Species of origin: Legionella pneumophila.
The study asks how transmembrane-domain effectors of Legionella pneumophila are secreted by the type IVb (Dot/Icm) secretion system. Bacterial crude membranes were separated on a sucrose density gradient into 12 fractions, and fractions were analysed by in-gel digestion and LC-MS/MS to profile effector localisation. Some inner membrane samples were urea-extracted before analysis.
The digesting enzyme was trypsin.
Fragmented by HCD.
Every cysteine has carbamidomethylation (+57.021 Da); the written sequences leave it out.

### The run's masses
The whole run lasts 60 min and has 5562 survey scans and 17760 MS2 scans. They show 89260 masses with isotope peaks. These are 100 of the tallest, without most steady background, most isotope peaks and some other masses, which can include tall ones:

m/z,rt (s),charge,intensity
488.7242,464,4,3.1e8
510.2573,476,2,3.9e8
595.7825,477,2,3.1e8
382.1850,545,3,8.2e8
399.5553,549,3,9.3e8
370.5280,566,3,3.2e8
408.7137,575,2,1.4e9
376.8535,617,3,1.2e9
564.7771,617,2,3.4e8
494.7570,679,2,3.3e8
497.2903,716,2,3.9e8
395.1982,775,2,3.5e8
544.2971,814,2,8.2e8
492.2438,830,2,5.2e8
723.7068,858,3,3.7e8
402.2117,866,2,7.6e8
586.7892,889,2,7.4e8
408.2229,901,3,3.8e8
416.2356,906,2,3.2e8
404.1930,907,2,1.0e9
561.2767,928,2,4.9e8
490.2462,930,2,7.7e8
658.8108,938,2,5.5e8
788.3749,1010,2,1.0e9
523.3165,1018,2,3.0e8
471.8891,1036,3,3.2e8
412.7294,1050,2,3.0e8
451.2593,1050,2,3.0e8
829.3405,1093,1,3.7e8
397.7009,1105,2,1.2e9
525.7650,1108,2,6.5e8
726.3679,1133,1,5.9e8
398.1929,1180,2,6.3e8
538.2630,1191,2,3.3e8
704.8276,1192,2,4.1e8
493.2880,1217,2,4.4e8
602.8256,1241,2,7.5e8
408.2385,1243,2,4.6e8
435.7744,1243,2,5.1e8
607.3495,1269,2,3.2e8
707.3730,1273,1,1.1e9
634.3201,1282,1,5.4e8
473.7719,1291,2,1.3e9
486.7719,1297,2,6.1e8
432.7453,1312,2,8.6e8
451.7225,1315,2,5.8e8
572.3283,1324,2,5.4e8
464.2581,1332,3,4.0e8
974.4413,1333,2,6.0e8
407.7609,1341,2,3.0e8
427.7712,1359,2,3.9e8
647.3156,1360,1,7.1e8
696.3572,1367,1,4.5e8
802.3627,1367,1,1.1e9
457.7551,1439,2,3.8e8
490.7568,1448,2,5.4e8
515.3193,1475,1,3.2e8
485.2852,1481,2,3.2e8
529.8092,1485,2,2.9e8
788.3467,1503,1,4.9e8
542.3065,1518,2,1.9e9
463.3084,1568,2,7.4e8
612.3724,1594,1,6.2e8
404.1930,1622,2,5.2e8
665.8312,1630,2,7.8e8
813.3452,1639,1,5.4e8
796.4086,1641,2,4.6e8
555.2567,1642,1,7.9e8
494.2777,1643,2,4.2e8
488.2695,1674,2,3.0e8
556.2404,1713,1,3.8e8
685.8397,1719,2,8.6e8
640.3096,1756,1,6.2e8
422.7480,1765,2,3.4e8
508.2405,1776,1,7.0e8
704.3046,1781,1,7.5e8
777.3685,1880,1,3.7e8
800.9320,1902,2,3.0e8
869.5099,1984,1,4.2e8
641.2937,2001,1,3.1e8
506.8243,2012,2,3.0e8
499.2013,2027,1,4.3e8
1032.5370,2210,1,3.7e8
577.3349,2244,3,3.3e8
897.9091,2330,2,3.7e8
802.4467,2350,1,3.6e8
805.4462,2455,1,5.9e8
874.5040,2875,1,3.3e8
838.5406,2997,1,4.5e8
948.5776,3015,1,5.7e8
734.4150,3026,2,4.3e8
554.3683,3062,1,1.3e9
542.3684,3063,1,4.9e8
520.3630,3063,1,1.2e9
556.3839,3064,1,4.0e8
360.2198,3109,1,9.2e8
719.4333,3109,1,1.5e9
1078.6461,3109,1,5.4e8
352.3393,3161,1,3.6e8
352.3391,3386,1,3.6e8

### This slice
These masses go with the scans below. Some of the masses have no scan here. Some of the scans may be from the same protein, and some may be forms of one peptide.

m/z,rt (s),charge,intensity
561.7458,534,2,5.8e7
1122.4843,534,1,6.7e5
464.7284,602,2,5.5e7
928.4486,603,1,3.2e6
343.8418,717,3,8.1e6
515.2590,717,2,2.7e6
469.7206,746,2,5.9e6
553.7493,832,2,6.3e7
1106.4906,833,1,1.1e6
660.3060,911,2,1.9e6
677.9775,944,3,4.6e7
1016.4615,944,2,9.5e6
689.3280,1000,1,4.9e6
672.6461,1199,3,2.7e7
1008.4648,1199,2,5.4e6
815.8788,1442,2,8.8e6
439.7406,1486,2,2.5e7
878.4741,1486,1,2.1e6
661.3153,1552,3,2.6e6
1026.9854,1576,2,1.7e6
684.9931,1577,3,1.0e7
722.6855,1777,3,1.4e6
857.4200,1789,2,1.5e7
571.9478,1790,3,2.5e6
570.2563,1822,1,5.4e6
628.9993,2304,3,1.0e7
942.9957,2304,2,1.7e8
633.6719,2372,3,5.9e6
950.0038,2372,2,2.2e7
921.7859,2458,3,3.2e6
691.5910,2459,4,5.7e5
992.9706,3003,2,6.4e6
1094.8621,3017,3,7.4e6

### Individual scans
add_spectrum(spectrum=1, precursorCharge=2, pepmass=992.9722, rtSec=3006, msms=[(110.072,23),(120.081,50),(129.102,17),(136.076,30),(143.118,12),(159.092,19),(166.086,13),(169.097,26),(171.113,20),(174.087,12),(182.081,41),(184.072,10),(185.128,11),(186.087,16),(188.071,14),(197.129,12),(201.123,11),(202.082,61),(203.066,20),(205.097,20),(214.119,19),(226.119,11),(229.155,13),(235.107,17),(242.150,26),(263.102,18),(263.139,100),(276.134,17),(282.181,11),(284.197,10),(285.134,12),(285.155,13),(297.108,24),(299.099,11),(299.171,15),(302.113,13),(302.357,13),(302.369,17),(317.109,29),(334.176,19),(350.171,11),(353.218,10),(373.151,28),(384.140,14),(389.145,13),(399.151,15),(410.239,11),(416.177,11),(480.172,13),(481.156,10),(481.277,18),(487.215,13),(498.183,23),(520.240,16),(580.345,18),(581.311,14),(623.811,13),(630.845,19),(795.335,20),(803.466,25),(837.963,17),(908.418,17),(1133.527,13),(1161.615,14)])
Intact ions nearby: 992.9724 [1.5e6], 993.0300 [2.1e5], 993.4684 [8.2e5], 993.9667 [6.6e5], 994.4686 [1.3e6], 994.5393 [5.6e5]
Interpreted peaks:
m/z 182.081: y1 +Y
m/z 297.108: y2 +D
m/z 384.140: y3 +S
m/z 498.183: y4 +N
m/z 263.102: b2 +DF
m/z 520.240: b5 +SGL
m/z 795.335: b7 +QM(+15.99)
m/z 908.418: b8 +I
m/z 1133.527: b11 +GPA
m/z 480.172: y4-18
m/z 481.156: y4-17
m/z 389.145: b4-18
m/z 235.107: a2
m/z 226.119: internal GPA
m/z 242.150: internal AAV
m/z 282.181: internal PAL
m/z 285.155: internal AVN
m/z 299.099: internal NSD-18
m/z 299.171: internal GLQ
m/z 317.109: internal NSD
m/z 353.218: internal PALA
m/z 416.177: internal VNSD
m/z 120.081: immonium F
m/z 136.076: immonium Y
Plausible peptides: {"DFSGLQM(+15.99)IGPALAAVNSDY": "99%"}
Protein: Lpg1974 family pore-forming outer membrane protein (O6C86_10850, A0AAP3HGA8)

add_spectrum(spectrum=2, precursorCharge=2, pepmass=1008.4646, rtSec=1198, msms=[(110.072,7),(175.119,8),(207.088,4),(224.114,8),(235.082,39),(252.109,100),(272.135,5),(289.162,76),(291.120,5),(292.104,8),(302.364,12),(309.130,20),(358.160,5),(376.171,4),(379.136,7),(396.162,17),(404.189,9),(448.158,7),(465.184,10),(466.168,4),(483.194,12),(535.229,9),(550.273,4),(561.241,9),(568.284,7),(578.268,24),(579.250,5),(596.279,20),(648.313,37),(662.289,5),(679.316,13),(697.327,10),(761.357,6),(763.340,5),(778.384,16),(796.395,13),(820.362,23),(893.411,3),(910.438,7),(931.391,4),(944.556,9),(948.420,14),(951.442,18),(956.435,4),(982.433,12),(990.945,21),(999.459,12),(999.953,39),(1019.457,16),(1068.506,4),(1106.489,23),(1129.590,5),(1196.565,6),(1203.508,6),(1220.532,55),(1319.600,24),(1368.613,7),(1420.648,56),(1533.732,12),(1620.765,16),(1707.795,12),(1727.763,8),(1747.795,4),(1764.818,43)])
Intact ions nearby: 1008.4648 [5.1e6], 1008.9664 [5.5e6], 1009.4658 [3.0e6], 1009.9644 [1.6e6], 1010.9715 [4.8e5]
Interpreted peaks:
m/z 175.119: y1 +R
m/z 289.162: y2 +N
m/z 404.189: y3 +D
m/z 535.229: y4 +M
m/z 648.313: y5 +L
m/z 763.340: y6 +D
m/z 820.362: y7 +G
m/z 948.420: y8 +Q
m/z 1019.457: y9 +A
m/z 1106.489: y10 +S
m/z 1220.532: y11 +N
m/z 1319.600: y12 +V
m/z 1420.648: y13 +T
m/z 1533.732: y14 +I
m/z 1620.765: y15 +S
m/z 1707.795: y16 +S
m/z 1764.818: y17 +G
m/z 951.442: y18^2+ +H
m/z 252.109: b2 +NH
m/z 309.130: b3 +G
m/z 396.162: b4 +S
m/z 483.194: b5 +S
m/z 596.279: b6 +I
m/z 697.327: b7 +T
m/z 796.395: b8 +V
m/z 910.438: b9 +N
m/z 1068.506: b11 +SA
m/z 1196.565: b12 +Q
m/z 1368.613: b14 +GD
m/z 1727.763: b17 +LMD
m/z 272.135: y2-17
m/z 931.391: y8-17
m/z 1203.508: y11-17
m/z 1747.795: y17-17
m/z 235.082: b2-17
m/z 291.120: b3-18
m/z 292.104: b3-17
m/z 379.136: b4-17
m/z 465.184: b5-18
m/z 466.168: b5-17
m/z 578.268: b6-18
m/z 579.250: b6-17
m/z 679.316: b7-18
m/z 778.384: b8-18
m/z 893.411: b9-17
m/z 224.114: a2
m/z 568.284: a6
m/z 999.459: prec-18^2+
m/z 999.953: prec-17^2+
m/z 110.072: immonium H
Plausible peptides: {"NHGSSITVNSAQGDLMDNR": "99%"}
Protein: Lpg1974 family pore-forming outer membrane protein (O6C86_10850, A0AAP3HGA8)

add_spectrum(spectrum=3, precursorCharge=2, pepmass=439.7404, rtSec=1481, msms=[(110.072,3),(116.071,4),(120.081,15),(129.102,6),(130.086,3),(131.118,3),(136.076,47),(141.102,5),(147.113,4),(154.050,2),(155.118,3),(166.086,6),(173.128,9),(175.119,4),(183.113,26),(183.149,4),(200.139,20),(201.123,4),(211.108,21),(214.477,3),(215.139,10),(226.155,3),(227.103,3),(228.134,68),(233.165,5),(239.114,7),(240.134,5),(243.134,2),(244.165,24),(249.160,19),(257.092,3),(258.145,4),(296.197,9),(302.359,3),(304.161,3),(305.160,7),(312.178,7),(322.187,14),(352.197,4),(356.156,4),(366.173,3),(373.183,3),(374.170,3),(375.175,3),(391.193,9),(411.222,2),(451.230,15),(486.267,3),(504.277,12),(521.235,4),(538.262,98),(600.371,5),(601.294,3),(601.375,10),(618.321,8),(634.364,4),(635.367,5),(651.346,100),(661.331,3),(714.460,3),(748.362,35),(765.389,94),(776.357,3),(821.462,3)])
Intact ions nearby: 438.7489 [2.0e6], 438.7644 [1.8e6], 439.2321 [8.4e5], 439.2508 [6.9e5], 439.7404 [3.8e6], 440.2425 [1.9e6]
Interpreted peaks:
m/z 166.086: y1 +F
m/z 322.187: y2 +R
m/z 451.230: y3 +E
m/z 538.262: y4 +S
m/z 651.346: y5 +I
m/z 765.389: y6 +N
m/z 228.134: b2 +IN
m/z 305.160: y2-17
m/z 521.235: y4-17
m/z 748.362: y6-17
m/z 211.108: b2-17
m/z 411.222: b4-17
m/z 200.139: a2
m/z 173.128: internal IS-28
m/z 183.113: internal IS-18
m/z 201.123: internal IS
m/z 373.183: internal SER
m/z 486.267: internal ISER
m/z 120.081: immonium F
Plausible peptides: {"INISERF": "99%"}
Protein: Lpg1974 family pore-forming outer membrane protein (O6C86_10850, A0AAP3HGA8)

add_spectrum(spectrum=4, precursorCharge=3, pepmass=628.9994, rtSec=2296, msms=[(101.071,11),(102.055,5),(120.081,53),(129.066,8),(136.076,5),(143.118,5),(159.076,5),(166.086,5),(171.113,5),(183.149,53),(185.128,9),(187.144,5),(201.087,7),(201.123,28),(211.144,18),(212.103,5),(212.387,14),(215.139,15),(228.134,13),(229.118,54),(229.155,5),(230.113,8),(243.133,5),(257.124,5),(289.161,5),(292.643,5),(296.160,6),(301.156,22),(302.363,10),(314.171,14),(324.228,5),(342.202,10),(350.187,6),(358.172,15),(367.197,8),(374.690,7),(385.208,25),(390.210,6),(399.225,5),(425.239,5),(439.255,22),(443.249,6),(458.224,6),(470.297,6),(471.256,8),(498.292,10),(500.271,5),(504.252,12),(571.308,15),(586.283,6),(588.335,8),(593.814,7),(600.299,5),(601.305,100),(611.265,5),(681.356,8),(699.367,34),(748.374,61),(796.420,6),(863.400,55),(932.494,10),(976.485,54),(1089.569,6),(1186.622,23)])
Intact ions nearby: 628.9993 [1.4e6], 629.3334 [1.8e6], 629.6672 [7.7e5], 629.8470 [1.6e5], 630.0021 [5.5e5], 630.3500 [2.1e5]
Interpreted peaks:
m/z 289.161: y3 +GGR
m/z 390.210: y4 +T
m/z 504.252: y5 +N
m/z 601.305: y6 +P
m/z 301.156: y6^2+
m/z 748.374: y7 +F
m/z 374.690: y7^2+
m/z 863.400: y8 +D
m/z 976.485: y9 +L
m/z 1089.569: y10 +I
m/z 1186.622: y11 +P
m/z 593.814: y11^2+
m/z 229.118: b2 +VE
m/z 342.202: b3 +I
m/z 443.249: b4 +T
m/z 500.271: b5 +G
m/z 571.308: b6 +A
m/z 699.367: b7 +Q
m/z 796.420: b8 +P
m/z 292.643: y6-17^2+
m/z 425.239: b4-18
m/z 681.356: b7-18
m/z 201.123: a2
m/z 129.066: internal GA
m/z 159.076: internal TG
m/z 183.149: internal PI-28
m/z 187.144: internal IT-28
m/z 211.144: internal PI
m/z 212.103: internal PN
m/z 215.139: internal IT
m/z 230.113: internal TGA
m/z 243.133: internal EI
m/z 257.124: internal GAQ
m/z 324.228: internal PIL
m/z 358.172: internal TGAQ
m/z 439.255: internal PILD
m/z 101.071: immonium Q
m/z 102.055: immonium E
m/z 120.081: immonium F
Plausible peptides: {"VEITGAQPILDFPNTGGR": "99%"}
Protein: Lpg1974 family pore-forming outer membrane protein (O6C86_10850, A0AAP3HGA8)

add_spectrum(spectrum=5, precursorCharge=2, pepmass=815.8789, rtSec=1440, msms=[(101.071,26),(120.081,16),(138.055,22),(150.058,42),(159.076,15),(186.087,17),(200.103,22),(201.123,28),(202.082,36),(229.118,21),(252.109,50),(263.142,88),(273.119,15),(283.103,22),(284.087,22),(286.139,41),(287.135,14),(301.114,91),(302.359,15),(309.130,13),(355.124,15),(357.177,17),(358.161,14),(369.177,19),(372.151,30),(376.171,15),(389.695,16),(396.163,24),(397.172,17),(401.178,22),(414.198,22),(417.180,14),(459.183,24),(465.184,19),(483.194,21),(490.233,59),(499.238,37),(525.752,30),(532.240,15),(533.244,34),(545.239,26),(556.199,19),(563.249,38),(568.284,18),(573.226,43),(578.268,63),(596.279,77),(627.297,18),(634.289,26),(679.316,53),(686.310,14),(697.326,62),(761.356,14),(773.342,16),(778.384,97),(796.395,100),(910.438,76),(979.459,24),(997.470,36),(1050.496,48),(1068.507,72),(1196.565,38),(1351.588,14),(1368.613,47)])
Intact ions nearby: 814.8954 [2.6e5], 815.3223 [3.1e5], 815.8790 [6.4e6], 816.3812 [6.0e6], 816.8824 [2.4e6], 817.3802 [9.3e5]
Compared with scan 2, this peptide measures about 385.17 Da lighter. The peaks in common include that scan's b5, b6, b7, b8, b9, b11, b12 and b14. Shifted by that mass: scan 2's y4 to 150.058 (y1 here), y5 to 263.142 (y2 here), y8 to 563.249 (y5 here), y9 to 634.289 (y6 here).
Interpreted peaks:
m/z 150.058: y1 +M
m/z 263.142: y2 +L
m/z 563.249: y5 +QGD
m/z 634.289: y6 +A
m/z 252.109: b2 +NH
m/z 309.130: b3 +G
m/z 396.163: b4 +S
m/z 483.194: b5 +S
m/z 596.279: b6 +I
m/z 697.326: b7 +T
m/z 796.395: b8 +V
m/z 910.438: b9 +N
m/z 997.470: b10 +S
m/z 499.238: b10^2+
m/z 1068.507: b11 +A
m/z 1196.565: b12 +Q
m/z 627.297: b13^2+ +G
m/z 1368.613: b14 +D
m/z 417.180: y4-18
m/z 545.239: y5-18
m/z 465.184: b5-18
m/z 578.268: b6-18
m/z 679.316: b7-18
m/z 778.384: b8-18
m/z 389.695: b8-18^2+
m/z 979.459: b10-18
m/z 490.233: b10-18^2+
m/z 1050.496: b11-18
m/z 525.752: b11-18^2+
m/z 1351.588: b14-17
m/z 568.284: a6
m/z 159.076: internal SA
m/z 186.087: internal QG
m/z 200.103: internal AQ
m/z 201.123: internal SI
m/z 202.082: internal NS
m/z 229.118: internal DL
m/z 273.119: internal NSA
m/z 286.139: internal GDL
m/z 287.135: internal SAQ
m/z 301.114: internal QGD
m/z 372.151: internal AQGD
m/z 401.178: internal NSAQ
m/z 414.198: internal QGDL
m/z 101.071: immonium Q
Plausible peptides: {"NHGSSITVNSAQGDLM": "99%"}
Protein: Lpg1974 family pore-forming outer membrane protein (O6C86_10850, A0AAP3HGA8)

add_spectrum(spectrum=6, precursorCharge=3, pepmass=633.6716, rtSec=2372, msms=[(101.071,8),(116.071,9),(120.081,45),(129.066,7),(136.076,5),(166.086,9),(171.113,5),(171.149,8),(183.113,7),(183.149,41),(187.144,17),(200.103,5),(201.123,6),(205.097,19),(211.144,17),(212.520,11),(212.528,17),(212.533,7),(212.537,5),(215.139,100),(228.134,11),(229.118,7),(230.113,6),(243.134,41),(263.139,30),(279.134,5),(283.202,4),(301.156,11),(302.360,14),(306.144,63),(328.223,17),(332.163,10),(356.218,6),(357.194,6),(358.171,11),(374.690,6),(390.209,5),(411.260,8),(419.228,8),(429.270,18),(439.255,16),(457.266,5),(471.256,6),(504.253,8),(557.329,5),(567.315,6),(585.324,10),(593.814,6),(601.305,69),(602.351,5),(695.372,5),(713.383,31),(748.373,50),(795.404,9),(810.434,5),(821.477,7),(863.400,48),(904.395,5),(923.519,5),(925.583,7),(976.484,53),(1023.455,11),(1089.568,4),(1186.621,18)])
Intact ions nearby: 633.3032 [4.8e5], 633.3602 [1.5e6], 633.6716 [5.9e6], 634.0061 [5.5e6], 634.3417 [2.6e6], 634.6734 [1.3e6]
Compared with scan 4, this peptide measures about 14.02 Da heavier. The peaks in common include that scan's y6^2+, y7, y7^2+, y8, y9, y10, y11 and y11^2+. Moved by the same mass: that scan's b2 to 243.134, b3 to 356.218, b4 to 457.266, b6 to 585.324, b7 to 713.383.
Interpreted peaks:
m/z 390.209: y4
m/z 504.253: y5 +N
m/z 601.305: y6 +P
m/z 301.156: y6^2+
m/z 748.373: y7 +F
m/z 374.690: y7^2+
m/z 863.400: y8 +D
m/z 976.484: y9 +L
m/z 1089.568: y10 +I
m/z 1186.621: y11 +P
m/z 593.814: y11^2+
m/z 243.134: b2 +VE(+14.02)
m/z 356.218: b3 +I
m/z 457.266: b4 +T
m/z 585.324: b6 +GA
m/z 713.383: b7 +Q
m/z 810.434: b8 +P
m/z 923.519: b9 +I
m/z 439.255: b4-18
m/z 567.315: b6-18
m/z 695.372: b7-18
m/z 215.139: a2
m/z 328.223: a3
m/z 429.270: a4
m/z 557.329: a6
m/z 129.066: internal GA
m/z 183.149: internal PI-28
m/z 200.103: internal AQ
m/z 201.123: internal LD-28
m/z 211.144: internal PI
m/z 229.118: internal LD
m/z 230.113: internal TGA
m/z 358.171: internal TGAQ
m/z 101.071: immonium Q
m/z 120.081: immonium F
Plausible peptides: {"VE(+14.02)ITGAQPILDFPNTGGR": "85%"}
Protein: Lpg1974 family pore-forming outer membrane protein (O6C86_10850, A0AAP3HGA8)

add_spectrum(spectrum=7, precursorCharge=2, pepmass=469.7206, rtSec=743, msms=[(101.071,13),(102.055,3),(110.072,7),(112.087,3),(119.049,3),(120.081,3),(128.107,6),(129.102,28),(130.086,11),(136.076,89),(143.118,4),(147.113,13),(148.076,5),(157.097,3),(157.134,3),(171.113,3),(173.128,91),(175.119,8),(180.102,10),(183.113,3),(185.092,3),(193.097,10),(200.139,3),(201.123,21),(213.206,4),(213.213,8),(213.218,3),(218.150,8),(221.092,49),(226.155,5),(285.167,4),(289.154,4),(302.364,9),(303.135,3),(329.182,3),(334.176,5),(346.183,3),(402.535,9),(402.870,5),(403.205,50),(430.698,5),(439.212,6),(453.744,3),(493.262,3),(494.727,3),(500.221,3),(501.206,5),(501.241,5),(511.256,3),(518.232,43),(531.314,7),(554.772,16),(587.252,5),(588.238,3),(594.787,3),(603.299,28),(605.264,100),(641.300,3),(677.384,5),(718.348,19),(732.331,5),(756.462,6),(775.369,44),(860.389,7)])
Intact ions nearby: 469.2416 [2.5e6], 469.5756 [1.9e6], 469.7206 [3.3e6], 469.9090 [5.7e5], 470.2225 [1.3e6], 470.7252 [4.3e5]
Interpreted peaks:
m/z 175.119: y1 +R
m/z 346.183: y3 +GN
m/z 403.205: y4 +G
m/z 518.232: y5 +N(+0.98)
m/z 605.264: y6 +S
m/z 303.135: y6^2+
m/z 718.348: y7 +L
m/z 775.369: y8 +G
m/z 221.092: b2 +YG
m/z 334.176: b3 +L
m/z 501.206: y5-17
m/z 587.252: y6-18
m/z 588.238: y6-17
m/z 193.097: a2
m/z 143.118: internal GL-28
m/z 171.113: internal GL
m/z 173.128: internal LS-28
m/z 183.113: internal LS-18
m/z 201.123: internal LS
m/z 112.087: immonium R-17
m/z 136.076: immonium Y
Plausible peptides: {"YGLSN(+0.98)GGNR": "99%"}
Protein: Lpg1974 family pore-forming outer membrane protein (O6C86_10850, A0AAP3HGA8)

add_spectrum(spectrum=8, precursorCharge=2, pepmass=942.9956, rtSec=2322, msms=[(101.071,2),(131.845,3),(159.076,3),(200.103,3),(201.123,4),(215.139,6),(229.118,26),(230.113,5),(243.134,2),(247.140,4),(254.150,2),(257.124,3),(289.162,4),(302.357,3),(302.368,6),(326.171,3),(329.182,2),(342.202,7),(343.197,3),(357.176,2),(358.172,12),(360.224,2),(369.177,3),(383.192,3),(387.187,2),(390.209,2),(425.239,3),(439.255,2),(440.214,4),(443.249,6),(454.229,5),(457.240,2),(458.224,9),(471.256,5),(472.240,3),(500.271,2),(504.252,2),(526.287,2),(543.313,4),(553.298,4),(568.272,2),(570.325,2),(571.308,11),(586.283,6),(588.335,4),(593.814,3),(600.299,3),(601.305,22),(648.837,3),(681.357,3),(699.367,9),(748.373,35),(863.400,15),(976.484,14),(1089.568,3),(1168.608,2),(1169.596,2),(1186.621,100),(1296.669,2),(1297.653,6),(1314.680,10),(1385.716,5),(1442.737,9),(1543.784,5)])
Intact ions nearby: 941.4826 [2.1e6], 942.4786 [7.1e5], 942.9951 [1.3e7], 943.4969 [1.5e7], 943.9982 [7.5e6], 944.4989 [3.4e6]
Same neutral mass as scan 4, in a different charge state and at about the same time. The peaks in common include that scan's y5, y6, y7, y8, y9, y10, y11 and y11^2+.
Interpreted peaks:
m/z 289.162: y3 +GGR
m/z 390.209: y4 +T
m/z 504.252: y5 +N
m/z 601.305: y6 +P
m/z 748.373: y7 +F
m/z 863.400: y8 +D
m/z 976.484: y9 +L
m/z 1089.568: y10 +I
m/z 1186.621: y11 +P
m/z 593.814: y11^2+
m/z 1314.680: y12 +Q
m/z 1385.716: y13 +A
m/z 1442.737: y14 +G
m/z 1543.784: y15 +T
m/z 229.118: b2 +VE
m/z 342.202: b3 +I
m/z 443.249: b4 +T
m/z 500.271: b5 +G
m/z 571.308: b6 +A
m/z 699.367: b7 +Q
m/z 1168.608: y11-18
m/z 1169.596: y11-17
m/z 1296.669: y12-18
m/z 1297.653: y12-17
m/z 648.837: y12-18^2+
m/z 425.239: b4-18
m/z 553.298: b6-18
m/z 681.357: b7-18
m/z 201.123: a2
m/z 543.313: a6
m/z 159.076: internal TG
m/z 200.103: internal AQ
m/z 215.139: internal IT
m/z 230.113: internal TGA
m/z 243.134: internal EI
m/z 257.124: internal GAQ
m/z 343.197: internal ITGA
m/z 358.172: internal TGAQ
m/z 439.255: internal PILD
m/z 101.071: immonium Q
Plausible peptides: {"VEITGAQPILDFPNTGGR": "99%"}
Protein: Lpg1974 family pore-forming outer membrane protein (O6C86_10850, A0AAP3HGA8)

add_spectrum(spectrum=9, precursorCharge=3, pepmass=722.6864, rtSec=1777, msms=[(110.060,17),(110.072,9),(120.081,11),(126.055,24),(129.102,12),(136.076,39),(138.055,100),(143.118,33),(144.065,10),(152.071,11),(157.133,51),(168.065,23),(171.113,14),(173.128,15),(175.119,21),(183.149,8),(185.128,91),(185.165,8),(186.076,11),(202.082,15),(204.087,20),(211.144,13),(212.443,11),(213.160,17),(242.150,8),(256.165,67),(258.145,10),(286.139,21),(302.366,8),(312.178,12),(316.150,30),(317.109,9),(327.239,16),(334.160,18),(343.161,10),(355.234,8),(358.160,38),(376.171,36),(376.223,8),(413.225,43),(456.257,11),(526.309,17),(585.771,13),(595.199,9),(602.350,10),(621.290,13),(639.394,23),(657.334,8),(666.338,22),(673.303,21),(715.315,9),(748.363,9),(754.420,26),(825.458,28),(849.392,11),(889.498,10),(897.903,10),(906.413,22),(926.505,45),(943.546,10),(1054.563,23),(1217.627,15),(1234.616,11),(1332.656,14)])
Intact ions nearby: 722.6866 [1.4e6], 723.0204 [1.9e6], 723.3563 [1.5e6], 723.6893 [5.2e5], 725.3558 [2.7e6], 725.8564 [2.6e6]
Interpreted peaks:
m/z 175.119: y1 +R
m/z 312.178: y2 +H
m/z 413.225: y3 +T
m/z 526.309: y4 +I
m/z 639.394: y5 +L
m/z 754.420: y6 +D
m/z 825.458: y7 +A
m/z 926.505: y8 +T
m/z 1054.563: y9 +Q
m/z 1217.627: y10 +Y
m/z 1332.656: y11 +D
m/z 748.363: y12^2+ +Y
m/z 849.392: y14^2+ +SD
m/z 906.413: y15^2+ +N
m/z 185.128: b2 +LA
m/z 256.165: b3 +A
m/z 355.234: b4 +V
m/z 897.903: y15-17^2+
m/z 157.133: a2
m/z 327.239: a4
m/z 143.118: internal AV-28
m/z 171.113: internal AV
m/z 202.082: internal NS
m/z 242.150: internal AAV
m/z 317.109: internal NSD
m/z 110.072: immonium H
m/z 136.076: immonium Y
Plausible peptides: {"LAAVNSDYDYQTADLITHR": "99%"}
Protein: Lpg1974 family pore-forming outer membrane protein (O6C86_10850, A0AAP3HGA8)

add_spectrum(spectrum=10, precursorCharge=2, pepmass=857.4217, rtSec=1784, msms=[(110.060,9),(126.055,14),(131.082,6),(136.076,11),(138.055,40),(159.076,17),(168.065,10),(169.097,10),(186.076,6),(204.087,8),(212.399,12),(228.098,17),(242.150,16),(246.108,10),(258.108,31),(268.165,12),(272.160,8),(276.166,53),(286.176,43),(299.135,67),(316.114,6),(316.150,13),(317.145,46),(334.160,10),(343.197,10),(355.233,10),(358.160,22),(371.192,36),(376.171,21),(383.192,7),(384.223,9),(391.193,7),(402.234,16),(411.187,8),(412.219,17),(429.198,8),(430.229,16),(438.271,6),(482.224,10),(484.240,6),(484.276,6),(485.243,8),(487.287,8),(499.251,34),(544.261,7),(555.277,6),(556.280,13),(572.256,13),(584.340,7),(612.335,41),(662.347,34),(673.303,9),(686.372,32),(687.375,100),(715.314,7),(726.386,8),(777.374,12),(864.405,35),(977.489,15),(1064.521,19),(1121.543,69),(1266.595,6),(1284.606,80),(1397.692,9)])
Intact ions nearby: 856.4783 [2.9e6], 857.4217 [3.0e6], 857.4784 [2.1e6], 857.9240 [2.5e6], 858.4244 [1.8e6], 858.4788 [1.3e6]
Interpreted peaks:
m/z 276.166: y2 +TR
m/z 391.193: y3 +D
m/z 662.347: y6 +GTL
m/z 777.374: y7 +D
m/z 864.405: y8 +S
m/z 977.489: y9 +L
m/z 1064.521: y10 +S
m/z 1121.543: y11 +G
m/z 1284.606: y12 +Y
m/z 1397.692: y13 +I
m/z 159.076: b2 +SA
m/z 246.108: b3 +S
m/z 317.145: b4 +A
m/z 430.229: b5 +I
m/z 1266.595: y12-18
m/z 228.098: b3-18
m/z 299.135: b4-18
m/z 412.219: b5-18
m/z 131.082: a2
m/z 402.234: a5
m/z 272.160: internal SAI
m/z 316.150: internal LSD
m/z 343.197: internal ASAI
m/z 136.076: immonium Y
Plausible peptides: {"SASAIYGSLSDGTLDTR": "99%"}
Protein: Lpg1974 family pore-forming outer membrane protein (O6C86_10850, A0AAP3HGA8)

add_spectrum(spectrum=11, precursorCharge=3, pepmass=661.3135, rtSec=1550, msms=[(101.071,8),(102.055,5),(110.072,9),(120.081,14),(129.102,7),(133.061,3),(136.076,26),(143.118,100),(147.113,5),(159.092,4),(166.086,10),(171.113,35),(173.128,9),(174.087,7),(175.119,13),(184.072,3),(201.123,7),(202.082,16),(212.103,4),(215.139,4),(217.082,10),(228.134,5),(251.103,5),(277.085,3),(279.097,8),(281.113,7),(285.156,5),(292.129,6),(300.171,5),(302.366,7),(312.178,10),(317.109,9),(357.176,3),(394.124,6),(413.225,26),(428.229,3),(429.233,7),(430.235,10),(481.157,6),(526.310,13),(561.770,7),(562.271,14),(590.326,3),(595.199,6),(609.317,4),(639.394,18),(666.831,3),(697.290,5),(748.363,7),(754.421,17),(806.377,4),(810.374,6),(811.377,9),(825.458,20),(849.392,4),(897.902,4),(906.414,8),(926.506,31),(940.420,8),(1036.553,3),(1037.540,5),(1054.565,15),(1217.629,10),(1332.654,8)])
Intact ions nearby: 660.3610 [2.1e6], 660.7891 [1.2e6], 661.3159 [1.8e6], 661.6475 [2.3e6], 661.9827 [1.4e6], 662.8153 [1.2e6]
Relative to scan 9, this peptide measures about 184.12 Da lighter. Shared peaks include that scan's y7, y8, y9, y10, y11, y12^2+, y14^2+ and y15^2+. Shifted by that mass: that scan's b4 to 171.113 (b2 here).
Interpreted peaks:
m/z 175.119: y1 +R
m/z 312.178: y2 +H
m/z 413.225: y3 +T
m/z 526.310: y4 +I
m/z 639.394: y5 +L
m/z 754.421: y6 +D
m/z 825.458: y7 +A
m/z 926.506: y8 +T
m/z 1054.565: y9 +Q
m/z 1217.629: y10 +Y
m/z 609.317: y10^2+
m/z 1332.654: y11 +D
m/z 666.831: y11^2+
m/z 748.363: y12^2+ +Y
m/z 849.392: y14^2+ +SD
m/z 906.414: y15^2+ +N
m/z 171.113: b2 +AV
m/z 285.156: b3 +N
m/z 1036.553: y9-18
m/z 1037.540: y9-17
m/z 897.902: y15-17^2+
m/z 143.118: a2
m/z 174.087: internal NS-28
m/z 184.072: internal NS-18
m/z 202.082: internal NS
m/z 215.139: internal IT
m/z 251.103: internal DY-28
m/z 279.097: internal DY
m/z 292.129: internal YQ
m/z 317.109: internal NSD
m/z 394.124: internal DYD
m/z 481.157: internal SDYD
m/z 101.071: immonium Q
m/z 110.072: immonium H
m/z 136.076: immonium Y
Plausible peptides: {"AVNSDYDYQTADLITHR": "99%"}
Protein: Lpg1974 family pore-forming outer membrane protein (O6C86_10850, A0AAP3HGA8)

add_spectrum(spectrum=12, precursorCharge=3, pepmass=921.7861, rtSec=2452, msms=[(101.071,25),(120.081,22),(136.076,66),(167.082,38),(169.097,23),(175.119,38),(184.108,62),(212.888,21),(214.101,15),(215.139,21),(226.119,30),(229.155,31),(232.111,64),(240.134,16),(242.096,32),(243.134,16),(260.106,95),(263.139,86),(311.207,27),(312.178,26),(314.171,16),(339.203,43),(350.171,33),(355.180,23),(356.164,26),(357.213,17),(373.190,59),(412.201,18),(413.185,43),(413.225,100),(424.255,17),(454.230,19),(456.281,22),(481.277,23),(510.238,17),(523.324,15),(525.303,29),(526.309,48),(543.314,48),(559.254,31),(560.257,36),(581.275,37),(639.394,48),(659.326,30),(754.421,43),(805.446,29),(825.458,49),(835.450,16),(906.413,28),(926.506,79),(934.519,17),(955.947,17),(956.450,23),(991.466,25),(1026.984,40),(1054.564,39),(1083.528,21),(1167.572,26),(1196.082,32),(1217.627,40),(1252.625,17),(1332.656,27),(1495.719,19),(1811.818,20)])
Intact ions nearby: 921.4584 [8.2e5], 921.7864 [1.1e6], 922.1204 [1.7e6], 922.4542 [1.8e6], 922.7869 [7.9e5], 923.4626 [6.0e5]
Compared with scan 9, the neutral mass is about 597.30 Da heavier. The peaks in common include scan 9's y5, y6, y7, y8, y9, y10, y11 and y15^2+.
Interpreted peaks:
m/z 175.119: y1 +R
m/z 312.178: y2 +H
m/z 413.225: y3 +T
m/z 526.309: y4 +I
m/z 639.394: y5 +L
m/z 754.421: y6 +D
m/z 825.458: y7 +A
m/z 926.506: y8 +T
m/z 1054.564: y9 +Q
m/z 1217.627: y10 +Y
m/z 1332.656: y11 +D
m/z 1495.719: y12 +Y
m/z 1811.818: y15 +NSD
m/z 906.413: y15^2+
m/z 955.947: y16^2+ +V
m/z 991.466: y17^2+ +A
m/z 1026.984: y18^2+ +A
m/z 1083.528: y19^2+ +L
m/z 1167.572: y21^2+ +PA
m/z 1196.082: y22^2+ +G
m/z 1252.625: y23^2+ +I
m/z 260.106: b2 +QM
m/z 373.190: b3 +I
m/z 242.096: b2-18
m/z 355.180: b3-18
m/z 356.164: b3-17
m/z 412.201: b4-18
m/z 413.185: b4-17
m/z 510.238: b5-17
m/z 581.275: b6-17
m/z 835.450: b9-18
m/z 934.519: b10-18
m/z 101.071: a1
m/z 232.111: a2
m/z 169.097: internal PA
m/z 215.139: internal IT
m/z 226.119: internal GPA
m/z 339.203: internal IGPA
m/z 424.255: internal PALAA
m/z 523.324: internal PALAAV
m/z 136.076: immonium Y
m/z 956.450: y16^2+ iso1
Plausible peptides: {"QMIGPALAAVNSDYDYQTADLITHR": "99%"}
Protein: Lpg1974 family pore-forming outer membrane protein (O6C86_10850, A0AAP3HGA8)

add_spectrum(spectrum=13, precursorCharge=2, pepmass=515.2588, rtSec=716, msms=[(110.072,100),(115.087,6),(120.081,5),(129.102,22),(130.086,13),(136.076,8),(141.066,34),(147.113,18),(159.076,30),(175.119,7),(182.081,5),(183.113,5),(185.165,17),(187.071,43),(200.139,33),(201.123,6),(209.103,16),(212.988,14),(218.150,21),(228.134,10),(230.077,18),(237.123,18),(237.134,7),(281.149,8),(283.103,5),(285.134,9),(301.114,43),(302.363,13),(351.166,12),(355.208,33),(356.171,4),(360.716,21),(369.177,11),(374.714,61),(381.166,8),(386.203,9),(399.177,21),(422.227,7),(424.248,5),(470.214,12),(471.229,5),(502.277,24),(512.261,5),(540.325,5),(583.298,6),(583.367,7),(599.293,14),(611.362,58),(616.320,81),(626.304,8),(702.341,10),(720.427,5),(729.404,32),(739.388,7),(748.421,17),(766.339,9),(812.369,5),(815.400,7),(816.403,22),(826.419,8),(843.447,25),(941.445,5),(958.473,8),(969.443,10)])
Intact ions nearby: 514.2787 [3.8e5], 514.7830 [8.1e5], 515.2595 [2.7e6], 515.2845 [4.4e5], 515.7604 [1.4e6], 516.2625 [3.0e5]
Interpreted peaks:
m/z 147.113: y1 +K
m/z 218.150: y2 +A
m/z 355.208: y3 +H
m/z 502.277: y4 +F
m/z 616.320: y5 +N
m/z 729.404: y6 +I
m/z 843.447: y7 +N
m/z 422.227: y7^2+
m/z 958.473: y8 +D
m/z 187.071: b2 +AD
m/z 301.114: b3 +N
m/z 812.369: b7
m/z 129.102: y1-18
m/z 130.086: y1-17
m/z 200.139: y2-18
m/z 201.123: y2-17
m/z 599.293: y5-17
m/z 826.419: y7-17
m/z 941.445: y8-17
m/z 471.229: y8-17^2+
m/z 283.103: b3-18
m/z 159.076: a2
m/z 209.103: internal HA
m/z 228.134: internal NI
m/z 230.077: internal DN
m/z 285.134: internal FH
m/z 356.171: internal FHA
m/z 399.177: internal NFH
m/z 470.214: internal NFHA
m/z 512.261: internal INFH
m/z 110.072: immonium H
m/z 120.081: immonium F
Plausible peptides: {"ADNINFHAK": "99%"}
Protein: Lpg1974 family pore-forming outer membrane protein (O6C86_10850, A0AAP3HGA8)

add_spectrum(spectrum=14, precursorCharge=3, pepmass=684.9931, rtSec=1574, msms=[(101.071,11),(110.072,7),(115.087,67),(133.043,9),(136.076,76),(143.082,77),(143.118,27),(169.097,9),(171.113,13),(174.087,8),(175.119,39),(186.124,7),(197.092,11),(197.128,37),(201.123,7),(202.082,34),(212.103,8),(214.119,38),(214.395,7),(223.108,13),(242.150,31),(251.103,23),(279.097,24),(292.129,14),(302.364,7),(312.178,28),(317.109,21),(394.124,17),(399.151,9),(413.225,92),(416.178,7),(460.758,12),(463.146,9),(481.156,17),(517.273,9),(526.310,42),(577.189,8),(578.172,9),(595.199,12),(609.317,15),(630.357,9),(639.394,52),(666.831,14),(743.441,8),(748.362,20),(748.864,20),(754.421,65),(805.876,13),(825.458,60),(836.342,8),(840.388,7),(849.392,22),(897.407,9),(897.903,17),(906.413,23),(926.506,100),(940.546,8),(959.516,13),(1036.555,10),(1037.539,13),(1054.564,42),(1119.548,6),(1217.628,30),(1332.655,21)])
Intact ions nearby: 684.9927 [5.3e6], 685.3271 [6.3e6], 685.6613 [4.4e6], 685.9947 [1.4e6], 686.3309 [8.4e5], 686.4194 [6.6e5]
Compared with scan 11, this peptide measures about 71.04 Da heavier. The peaks in common include scan 11's y9, y10, y10^2+, y11, y11^2+, y12^2+, y14^2+ and y15^2+. Shifted by that mass: that scan's b2 to 242.150 (b3 here).
Interpreted peaks:
m/z 175.119: y1 +R
m/z 312.178: y2 +H
m/z 413.225: y3 +T
m/z 526.310: y4 +I
m/z 639.394: y5 +L
m/z 754.421: y6 +D
m/z 825.458: y7 +A
m/z 926.506: y8 +T
m/z 1054.564: y9 +Q
m/z 1217.628: y10 +Y
m/z 609.317: y10^2+
m/z 1332.655: y11 +D
m/z 666.831: y11^2+
m/z 748.362: y12^2+ +Y
m/z 805.876: y13^2+ +D
m/z 849.392: y14^2+ +S
m/z 906.413: y15^2+ +N
m/z 143.082: b2 +AA
m/z 242.150: b3 +V
m/z 836.342: b8
m/z 1036.555: y9-18
m/z 1037.539: y9-17
m/z 840.388: y14-18^2+
m/z 897.407: y15-18^2+
m/z 897.903: y15-17^2+
m/z 115.087: a2
m/z 143.118: internal AV-28
m/z 171.113: internal AV
m/z 174.087: internal NS-28
m/z 186.124: internal VN-28
m/z 202.082: internal NS
m/z 214.119: internal VN
m/z 251.103: internal DY-28
m/z 279.097: internal DY
m/z 292.129: internal YQ
m/z 317.109: internal NSD
m/z 394.124: internal DYD
m/z 416.178: internal VNSD
m/z 481.156: internal SDYD
m/z 101.071: immonium Q
m/z 110.072: immonium H
m/z 136.076: immonium Y
m/z 748.864: y12^2+ iso1
Plausible peptides: {"AAVNSDYDYQTADLITHR": "99%"}
Protein: Lpg1974 family pore-forming outer membrane protein (O6C86_10850, A0AAP3HGA8)

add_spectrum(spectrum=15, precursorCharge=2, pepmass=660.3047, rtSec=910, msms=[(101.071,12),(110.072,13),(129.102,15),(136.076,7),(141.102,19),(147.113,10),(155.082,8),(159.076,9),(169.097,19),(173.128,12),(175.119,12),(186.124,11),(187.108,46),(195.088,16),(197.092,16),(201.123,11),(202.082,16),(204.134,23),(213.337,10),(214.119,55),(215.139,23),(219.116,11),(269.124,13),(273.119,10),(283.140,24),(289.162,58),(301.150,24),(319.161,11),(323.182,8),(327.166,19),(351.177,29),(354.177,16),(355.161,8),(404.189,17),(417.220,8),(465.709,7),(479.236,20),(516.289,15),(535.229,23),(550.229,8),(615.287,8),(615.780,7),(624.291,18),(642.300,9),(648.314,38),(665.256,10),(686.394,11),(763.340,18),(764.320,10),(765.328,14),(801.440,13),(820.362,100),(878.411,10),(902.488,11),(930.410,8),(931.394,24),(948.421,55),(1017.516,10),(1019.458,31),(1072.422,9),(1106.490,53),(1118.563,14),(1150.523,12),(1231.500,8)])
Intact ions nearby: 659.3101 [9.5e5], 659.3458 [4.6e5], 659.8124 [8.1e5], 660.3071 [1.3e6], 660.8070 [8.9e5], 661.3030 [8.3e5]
Compared with scan 2, the neutral mass is about 696.32 Da lighter. Recurring here: scan 2's y3, y4, y5, y6, y7, y8, y9 and y10. Shifted by that mass: scan 2's b9 to 214.119 (b2 here).
Interpreted peaks:
m/z 175.119: y1 +R
m/z 289.162: y2 +N
m/z 404.189: y3 +D
m/z 535.229: y4 +M
m/z 648.314: y5 +L
m/z 763.340: y6 +D
m/z 820.362: y7 +G
m/z 948.421: y8 +Q
m/z 1019.458: y9 +A
m/z 1106.490: y10 +S
m/z 214.119: b2 +VN
m/z 301.150: b3 +S
m/z 930.410: y8-18
m/z 931.394: y8-17
m/z 465.709: y8-18^2+
m/z 197.092: b2-17
m/z 283.140: b3-18
m/z 354.177: b4-18
m/z 355.161: b4-17
m/z 186.124: a2
m/z 159.076: internal SA
m/z 202.082: internal NS
m/z 273.119: internal NSA
m/z 101.071: immonium Q
Plausible peptides: {"VNSAQGDLMDNR": "99%"}
Protein: Lpg1974 family pore-forming outer membrane protein (O6C86_10850, A0AAP3HGA8)

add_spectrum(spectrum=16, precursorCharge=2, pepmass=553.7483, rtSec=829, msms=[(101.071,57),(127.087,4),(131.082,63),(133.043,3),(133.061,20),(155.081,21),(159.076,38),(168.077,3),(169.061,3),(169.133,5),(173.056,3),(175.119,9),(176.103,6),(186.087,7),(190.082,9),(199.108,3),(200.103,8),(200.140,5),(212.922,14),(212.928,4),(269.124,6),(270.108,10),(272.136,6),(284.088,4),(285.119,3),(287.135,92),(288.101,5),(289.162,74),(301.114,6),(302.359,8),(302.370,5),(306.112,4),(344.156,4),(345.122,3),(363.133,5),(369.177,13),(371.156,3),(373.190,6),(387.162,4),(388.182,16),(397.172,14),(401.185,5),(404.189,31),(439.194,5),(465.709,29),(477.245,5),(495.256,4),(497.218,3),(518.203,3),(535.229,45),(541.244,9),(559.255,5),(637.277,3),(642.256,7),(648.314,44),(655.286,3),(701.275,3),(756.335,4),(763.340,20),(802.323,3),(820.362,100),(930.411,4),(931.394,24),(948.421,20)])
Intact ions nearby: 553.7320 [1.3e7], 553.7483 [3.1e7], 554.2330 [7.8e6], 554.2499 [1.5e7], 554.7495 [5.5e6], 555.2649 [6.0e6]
Relative to scan 15, this peptide measures about 213.11 Da lighter. The peaks in common include that scan's y1, y2, y3, y4, y5, y6, y7 and y8.
Interpreted peaks:
m/z 175.119: y1 +R
m/z 289.162: y2 +N
m/z 404.189: y3 +D
m/z 535.229: y4 +M
m/z 648.314: y5 +L
m/z 763.340: y6 +D
m/z 820.362: y7 +G
m/z 948.421: y8 +Q
m/z 159.076: b2 +SA
m/z 287.135: b3 +Q
m/z 344.156: b4 +G
m/z 272.136: y2-17
m/z 387.162: y3-17
m/z 518.203: y4-17
m/z 930.411: y8-18
m/z 931.394: y8-17
m/z 465.709: y8-18^2+
m/z 269.124: b3-18
m/z 270.108: b3-17
m/z 131.082: a2
m/z 173.056: internal GD
m/z 186.087: internal QG
m/z 200.103: internal AQ
m/z 301.114: internal QGD
m/z 101.071: immonium Q
Plausible peptides: {"SAQGDLMDNR": "99%"}
Protein: Lpg1974 family pore-forming outer membrane protein (O6C86_10850, A0AAP3HGA8)

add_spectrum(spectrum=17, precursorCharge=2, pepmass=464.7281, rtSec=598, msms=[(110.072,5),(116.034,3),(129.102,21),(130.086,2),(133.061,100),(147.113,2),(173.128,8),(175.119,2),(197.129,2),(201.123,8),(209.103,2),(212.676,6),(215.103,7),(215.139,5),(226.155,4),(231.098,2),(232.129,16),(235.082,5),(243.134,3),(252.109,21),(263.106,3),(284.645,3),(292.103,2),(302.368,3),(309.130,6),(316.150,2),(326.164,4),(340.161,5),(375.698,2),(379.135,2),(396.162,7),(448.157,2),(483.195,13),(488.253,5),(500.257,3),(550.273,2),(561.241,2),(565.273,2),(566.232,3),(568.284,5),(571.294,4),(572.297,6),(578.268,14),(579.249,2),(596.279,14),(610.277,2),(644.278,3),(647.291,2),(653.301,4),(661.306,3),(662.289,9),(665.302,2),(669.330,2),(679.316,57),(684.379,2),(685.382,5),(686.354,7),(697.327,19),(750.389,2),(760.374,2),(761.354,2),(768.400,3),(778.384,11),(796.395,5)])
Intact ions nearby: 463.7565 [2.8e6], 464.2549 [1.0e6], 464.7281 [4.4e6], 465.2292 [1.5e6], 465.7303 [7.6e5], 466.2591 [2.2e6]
Relative to scan 5, this peptide measures about 702.30 Da lighter. Recurring here: that scan's b2, b3, b4, b5, b6, b7 and b8.
Interpreted peaks:
m/z 133.061: y1 +N
m/z 232.129: y2 +V
m/z 252.109: b2 +NH
m/z 309.130: b3 +G
m/z 396.162: b4 +S
m/z 483.195: b5 +S
m/z 596.279: b6 +I
m/z 697.327: b7 +T
m/z 796.395: b8 +V
m/z 116.034: y1-17
m/z 215.103: y2-17
m/z 316.150: y3-17
m/z 235.082: b2-17
m/z 292.103: b3-17
m/z 379.135: b4-17
m/z 578.268: b6-18
m/z 579.249: b6-17
m/z 679.316: b7-18
m/z 340.161: b7-18^2+
m/z 778.384: b8-18
m/z 568.284: a6
m/z 669.330: a7
m/z 768.400: a8
m/z 173.128: internal SI-28
m/z 197.129: internal IT-18
m/z 201.123: internal SI
m/z 215.139: internal IT
m/z 110.072: immonium H
Plausible peptides: {"NHGSSITVN": "99%"}
Protein: Lpg1974 family pore-forming outer membrane protein (O6C86_10850, A0AAP3HGA8)

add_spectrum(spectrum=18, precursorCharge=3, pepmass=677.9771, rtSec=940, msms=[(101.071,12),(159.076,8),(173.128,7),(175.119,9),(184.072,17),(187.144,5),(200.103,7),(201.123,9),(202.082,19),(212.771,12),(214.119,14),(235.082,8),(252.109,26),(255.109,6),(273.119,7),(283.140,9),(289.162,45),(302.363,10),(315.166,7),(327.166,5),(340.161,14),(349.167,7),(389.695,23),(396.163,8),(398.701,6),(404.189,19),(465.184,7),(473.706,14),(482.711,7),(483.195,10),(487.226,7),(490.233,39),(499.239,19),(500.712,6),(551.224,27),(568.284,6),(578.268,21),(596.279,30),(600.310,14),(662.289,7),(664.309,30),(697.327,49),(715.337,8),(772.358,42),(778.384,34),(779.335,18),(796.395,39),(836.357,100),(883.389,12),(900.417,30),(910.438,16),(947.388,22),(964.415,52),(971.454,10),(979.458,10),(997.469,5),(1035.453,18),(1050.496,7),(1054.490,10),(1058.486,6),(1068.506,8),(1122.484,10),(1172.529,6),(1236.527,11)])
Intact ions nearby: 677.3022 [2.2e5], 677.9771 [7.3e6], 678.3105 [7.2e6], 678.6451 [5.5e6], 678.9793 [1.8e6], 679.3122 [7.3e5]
Relative to scan 2, this peptide measures about 15.99 Da heavier. Recurring here: scan 2's b6, b7, b8, b9, b11, y1, y2 and y3. Shifted by that mass: that scan's y4 to 551.224, y5 to 664.309, y6 to 779.335, y7 to 836.357, y8 to 964.415.
Interpreted peaks:
m/z 175.119: y1 +R
m/z 289.162: y2 +N
m/z 404.189: y3 +D
m/z 551.224: y4 +M(+15.99)
m/z 664.309: y5 +L
m/z 779.335: y6 +D
m/z 836.357: y7 +G
m/z 964.415: y8 +Q
m/z 482.711: y8^2+
m/z 1035.453: y9 +A
m/z 1122.484: y10 +S
m/z 1236.527: y11 +N
m/z 252.109: b2 +NH
m/z 396.163: b4 +GS
m/z 483.195: b5 +S
m/z 596.279: b6 +I
m/z 697.327: b7 +T
m/z 349.167: b7^2+
m/z 796.395: b8 +V
m/z 398.701: b8^2+
m/z 910.438: b9 +N
m/z 997.469: b10 +S
m/z 499.239: b10^2+
m/z 1068.506: b11 +A
m/z 487.226: y4-64
m/z 600.310: y5-64
m/z 715.337: y6-64
m/z 772.358: y7-64
m/z 900.417: y8-64
m/z 947.388: y8-17
m/z 473.706: y8-18^2+
m/z 971.454: y9-64
m/z 1058.486: y10-64
m/z 1172.529: y11-64
m/z 235.082: b2-17
m/z 465.184: b5-18
m/z 578.268: b6-18
m/z 340.161: b7-18^2+
m/z 778.384: b8-18
m/z 389.695: b8-18^2+
m/z 979.458: b10-18
m/z 490.233: b10-18^2+
m/z 1050.496: b11-18
m/z 568.284: a6
m/z 159.076: internal SA
m/z 173.128: internal SI-28
m/z 184.072: internal NS-18
m/z 200.103: internal AQ
m/z 201.123: internal SI
m/z 202.082: internal NS
m/z 214.119: internal VN
m/z 255.109: internal NSA-18
m/z 273.119: internal NSA
m/z 315.166: internal TVN
m/z 101.071: immonium Q
Plausible peptides: {"NHGSSITVNSAQGDLM(+15.99)DNR": "99%"}
Protein: Lpg1974 family pore-forming outer membrane protein (O6C86_10850, A0AAP3HGA8)

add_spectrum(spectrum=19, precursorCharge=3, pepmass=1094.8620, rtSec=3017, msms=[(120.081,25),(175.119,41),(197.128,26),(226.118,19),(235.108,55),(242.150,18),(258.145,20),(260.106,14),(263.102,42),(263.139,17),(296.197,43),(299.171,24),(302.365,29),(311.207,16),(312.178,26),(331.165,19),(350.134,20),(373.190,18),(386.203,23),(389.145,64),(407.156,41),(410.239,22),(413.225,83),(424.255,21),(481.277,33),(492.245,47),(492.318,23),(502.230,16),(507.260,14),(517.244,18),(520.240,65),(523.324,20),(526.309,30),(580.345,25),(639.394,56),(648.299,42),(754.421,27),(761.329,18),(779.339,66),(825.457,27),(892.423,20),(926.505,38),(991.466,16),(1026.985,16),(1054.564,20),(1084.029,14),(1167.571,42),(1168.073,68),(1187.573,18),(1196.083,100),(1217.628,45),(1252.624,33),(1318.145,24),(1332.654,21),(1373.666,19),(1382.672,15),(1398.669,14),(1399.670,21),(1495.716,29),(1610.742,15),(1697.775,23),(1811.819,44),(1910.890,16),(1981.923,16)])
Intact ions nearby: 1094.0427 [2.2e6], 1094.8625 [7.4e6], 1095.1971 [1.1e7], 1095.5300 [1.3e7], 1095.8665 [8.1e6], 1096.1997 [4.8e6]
Compared with scan 12, this peptide measures about 519.23 Da heavier. Recurring here: scan 12's y11, y12, y15, y17^2+, y18^2+, y21^2+, y22^2+ and y23^2+. Moved by the same mass: scan 12's b2 to 779.339 (b7 here), b3 to 892.423 (b8 here).
Interpreted peaks:
m/z 175.119: y1 +R
m/z 312.178: y2 +H
m/z 413.225: y3 +T
m/z 526.309: y4 +I
m/z 639.394: y5 +L
m/z 754.421: y6 +D
m/z 825.457: y7 +A
m/z 926.505: y8 +T
m/z 1054.564: y9 +Q
m/z 1217.628: y10 +Y
m/z 1332.654: y11 +D
m/z 1495.716: y12 +Y
m/z 1610.742: y13 +D
m/z 1697.775: y14 +S
m/z 1811.819: y15 +N
m/z 1910.890: y16 +V
m/z 1981.923: y17 +A
m/z 991.466: y17^2+
m/z 1026.985: y18^2+ +A
m/z 1167.571: y21^2+ +PAL
m/z 1196.083: y22^2+ +G
m/z 1252.624: y23^2+ +I
m/z 1318.145: y24^2+ +M
m/z 263.102: b2 +DF
m/z 350.134: b3 +S
m/z 407.156: b4 +G
m/z 520.240: b5 +L
m/z 648.299: b6 +Q
m/z 779.339: b7 +M
m/z 892.423: b8 +I
m/z 1187.573: y22-17^2+
m/z 1373.666: y25-17^2+
m/z 389.145: b4-18
m/z 502.230: b5-18
m/z 761.329: b7-18
m/z 235.108: a2
m/z 492.245: a5
m/z 226.118: internal GPA
m/z 242.150: internal LQ
m/z 258.145: internal SGL
m/z 260.106: internal QM
m/z 299.171: internal GLQ
m/z 373.190: internal LQM
m/z 386.203: internal SGLQ
m/z 424.255: internal PALAA
m/z 523.324: internal PALAAV
m/z 120.081: immonium F
m/z 1168.073: y21^2+ iso1
Plausible peptides: {"DFSGLQMIGPALAAVNSDYDYQTADLITHR": "99%"}
Protein: Lpg1974 family pore-forming outer membrane protein (O6C86_10850, A0AAP3HGA8)

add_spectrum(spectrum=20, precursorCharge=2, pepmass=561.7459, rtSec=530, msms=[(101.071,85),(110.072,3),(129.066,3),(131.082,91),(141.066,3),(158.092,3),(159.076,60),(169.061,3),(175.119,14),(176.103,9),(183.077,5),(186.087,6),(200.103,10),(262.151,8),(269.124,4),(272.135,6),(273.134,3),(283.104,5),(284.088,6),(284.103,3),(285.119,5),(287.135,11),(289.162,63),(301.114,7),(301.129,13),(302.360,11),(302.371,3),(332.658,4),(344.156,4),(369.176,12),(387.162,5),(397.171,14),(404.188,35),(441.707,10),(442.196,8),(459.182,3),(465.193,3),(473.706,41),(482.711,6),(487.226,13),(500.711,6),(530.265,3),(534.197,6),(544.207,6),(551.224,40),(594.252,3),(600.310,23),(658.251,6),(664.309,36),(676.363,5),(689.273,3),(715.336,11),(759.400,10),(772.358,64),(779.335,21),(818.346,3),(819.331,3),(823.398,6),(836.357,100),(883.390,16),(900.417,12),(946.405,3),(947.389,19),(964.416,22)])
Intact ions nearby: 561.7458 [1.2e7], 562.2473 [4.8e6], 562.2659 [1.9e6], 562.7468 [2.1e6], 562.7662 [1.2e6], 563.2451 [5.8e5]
Compared with scan 16, this peptide measures about 16.00 Da heavier. The peaks in common include that scan's b2, b3, b4, y1, y2 and y3. Moved by the same mass: scan 16's y4 to 551.224, y5 to 664.309, y6 to 779.335, y7 to 836.357, y8 to 964.416.
Interpreted peaks:
m/z 175.119: y1 +R
m/z 289.162: y2 +N
m/z 404.188: y3 +D
m/z 551.224: y4 +M(+15.99)
m/z 664.309: y5 +L
m/z 332.658: y5^2+
m/z 779.335: y6 +D
m/z 836.357: y7 +G
m/z 964.416: y8 +Q
m/z 482.711: y8^2+
m/z 159.076: b2 +SA
m/z 287.135: b3 +Q
m/z 344.156: b4 +G
m/z 459.182: b5 +D
m/z 158.092: y1-17
m/z 272.135: y2-17
m/z 387.162: y3-17
m/z 487.226: y4-64
m/z 534.197: y4-17
m/z 600.310: y5-64
m/z 715.336: y6-64
m/z 772.358: y7-64
m/z 818.346: y7-18
m/z 819.331: y7-17
m/z 900.417: y8-64
m/z 946.405: y8-18
m/z 947.389: y8-17
m/z 473.706: y8-18^2+
m/z 141.066: b2-18
m/z 269.124: b3-18
m/z 131.082: a2
m/z 186.087: internal QG
m/z 200.103: internal AQ
m/z 301.114: internal QGD
m/z 101.071: immonium Q
Plausible peptides: {"SAQGDLM(+15.99)DNR": "99%"}
Protein: Lpg1974 family pore-forming outer membrane protein (O6C86_10850, A0AAP3HGA8)

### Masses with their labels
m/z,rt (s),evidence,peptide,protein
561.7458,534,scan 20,SAQGDLM(+15.99)DNR,Lpg1974 family pore-forming outer membrane protein (A0AAP3HGA8)
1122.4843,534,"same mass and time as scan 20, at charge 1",SAQGDLM(+15.99)DNR,Lpg1974 family pore-forming outer membrane protein (A0AAP3HGA8)
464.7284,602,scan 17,NHGSSITVN,Lpg1974 family pore-forming outer membrane protein (A0AAP3HGA8)
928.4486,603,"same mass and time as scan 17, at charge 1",NHGSSITVN,Lpg1974 family pore-forming outer membrane protein (A0AAP3HGA8)
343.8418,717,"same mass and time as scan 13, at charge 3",ADNINFHAK,Lpg1974 family pore-forming outer membrane protein (A0AAP3HGA8)
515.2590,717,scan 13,ADNINFHAK,Lpg1974 family pore-forming outer membrane protein (A0AAP3HGA8)
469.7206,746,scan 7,YGLSN(+0.98)GGNR,Lpg1974 family pore-forming outer membrane protein (A0AAP3HGA8)
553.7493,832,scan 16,SAQGDLMDNR,Lpg1974 family pore-forming outer membrane protein (A0AAP3HGA8)
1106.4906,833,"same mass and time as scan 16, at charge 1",SAQGDLMDNR,Lpg1974 family pore-forming outer membrane protein (A0AAP3HGA8)
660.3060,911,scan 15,VNSAQGDLMDNR,Lpg1974 family pore-forming outer membrane protein (A0AAP3HGA8)
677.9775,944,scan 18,NHGSSITVNSAQGDLM(+15.99)DNR,Lpg1974 family pore-forming outer membrane protein (A0AAP3HGA8)
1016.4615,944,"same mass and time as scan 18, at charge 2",NHGSSITVNSAQGDLM(+15.99)DNR,Lpg1974 family pore-forming outer membrane protein (A0AAP3HGA8)
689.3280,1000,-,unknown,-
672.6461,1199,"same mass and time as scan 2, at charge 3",NHGSSITVNSAQGDLMDNR,Lpg1974 family pore-forming outer membrane protein (A0AAP3HGA8)
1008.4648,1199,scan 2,NHGSSITVNSAQGDLMDNR,Lpg1974 family pore-forming outer membrane protein (A0AAP3HGA8)
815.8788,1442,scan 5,NHGSSITVNSAQGDLM,Lpg1974 family pore-forming outer membrane protein (A0AAP3HGA8)
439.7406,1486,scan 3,INISERF,Lpg1974 family pore-forming outer membrane protein (A0AAP3HGA8)
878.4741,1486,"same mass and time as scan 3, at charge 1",INISERF,Lpg1974 family pore-forming outer membrane protein (A0AAP3HGA8)
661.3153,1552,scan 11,AVNSDYDYQTADLITHR,Lpg1974 family pore-forming outer membrane protein (A0AAP3HGA8)
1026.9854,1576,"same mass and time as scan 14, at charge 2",AAVNSDYDYQTADLITHR,Lpg1974 family pore-forming outer membrane protein (A0AAP3HGA8)
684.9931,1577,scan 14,AAVNSDYDYQTADLITHR,Lpg1974 family pore-forming outer membrane protein (A0AAP3HGA8)
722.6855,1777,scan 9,LAAVNSDYDYQTADLITHR,Lpg1974 family pore-forming outer membrane protein (A0AAP3HGA8)
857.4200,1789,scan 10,SASAIYGSLSDGTLDTR,Lpg1974 family pore-forming outer membrane protein (A0AAP3HGA8)
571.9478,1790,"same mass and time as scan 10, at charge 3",SASAIYGSLSDGTLDTR,Lpg1974 family pore-forming outer membrane protein (A0AAP3HGA8)
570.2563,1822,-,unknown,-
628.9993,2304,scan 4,VEITGAQPILDFPNTGGR,Lpg1974 family pore-forming outer membrane protein (A0AAP3HGA8)
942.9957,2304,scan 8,VEITGAQPILDFPNTGGR,Lpg1974 family pore-forming outer membrane protein (A0AAP3HGA8)
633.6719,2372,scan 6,VE(+14.02)ITGAQPILDFPNTGGR,Lpg1974 family pore-forming outer membrane protein (A0AAP3HGA8)
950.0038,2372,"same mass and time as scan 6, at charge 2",VE(+14.02)ITGAQPILDFPNTGGR,Lpg1974 family pore-forming outer membrane protein (A0AAP3HGA8)
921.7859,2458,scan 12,QMIGPALAAVNSDYDYQTADLITHR,Lpg1974 family pore-forming outer membrane protein (A0AAP3HGA8)
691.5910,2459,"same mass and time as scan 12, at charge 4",QMIGPALAAVNSDYDYQTADLITHR,Lpg1974 family pore-forming outer membrane protein (A0AAP3HGA8)
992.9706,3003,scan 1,DFSGLQM(+15.99)IGPALAAVNSDY,Lpg1974 family pore-forming outer membrane protein (A0AAP3HGA8)
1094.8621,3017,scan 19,DFSGLQMIGPALAAVNSDYDYQTADLITHR,Lpg1974 family pore-forming outer membrane protein (A0AAP3HGA8)

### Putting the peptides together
- Scans 1, 2, 3, 4, 5, 6, 7, 8, 9, 10, 11, 12, 13, 14, 15, 16, 17, 18, 19 and 20: 16 peptides of Lpg1974 family pore-forming outer membrane protein (O6C86_10850, A0AAP3HGA8). These scans cover residues 36-52, 102-120, 127-156, 205-213, 256-273 and 328-343 of its 356 residues.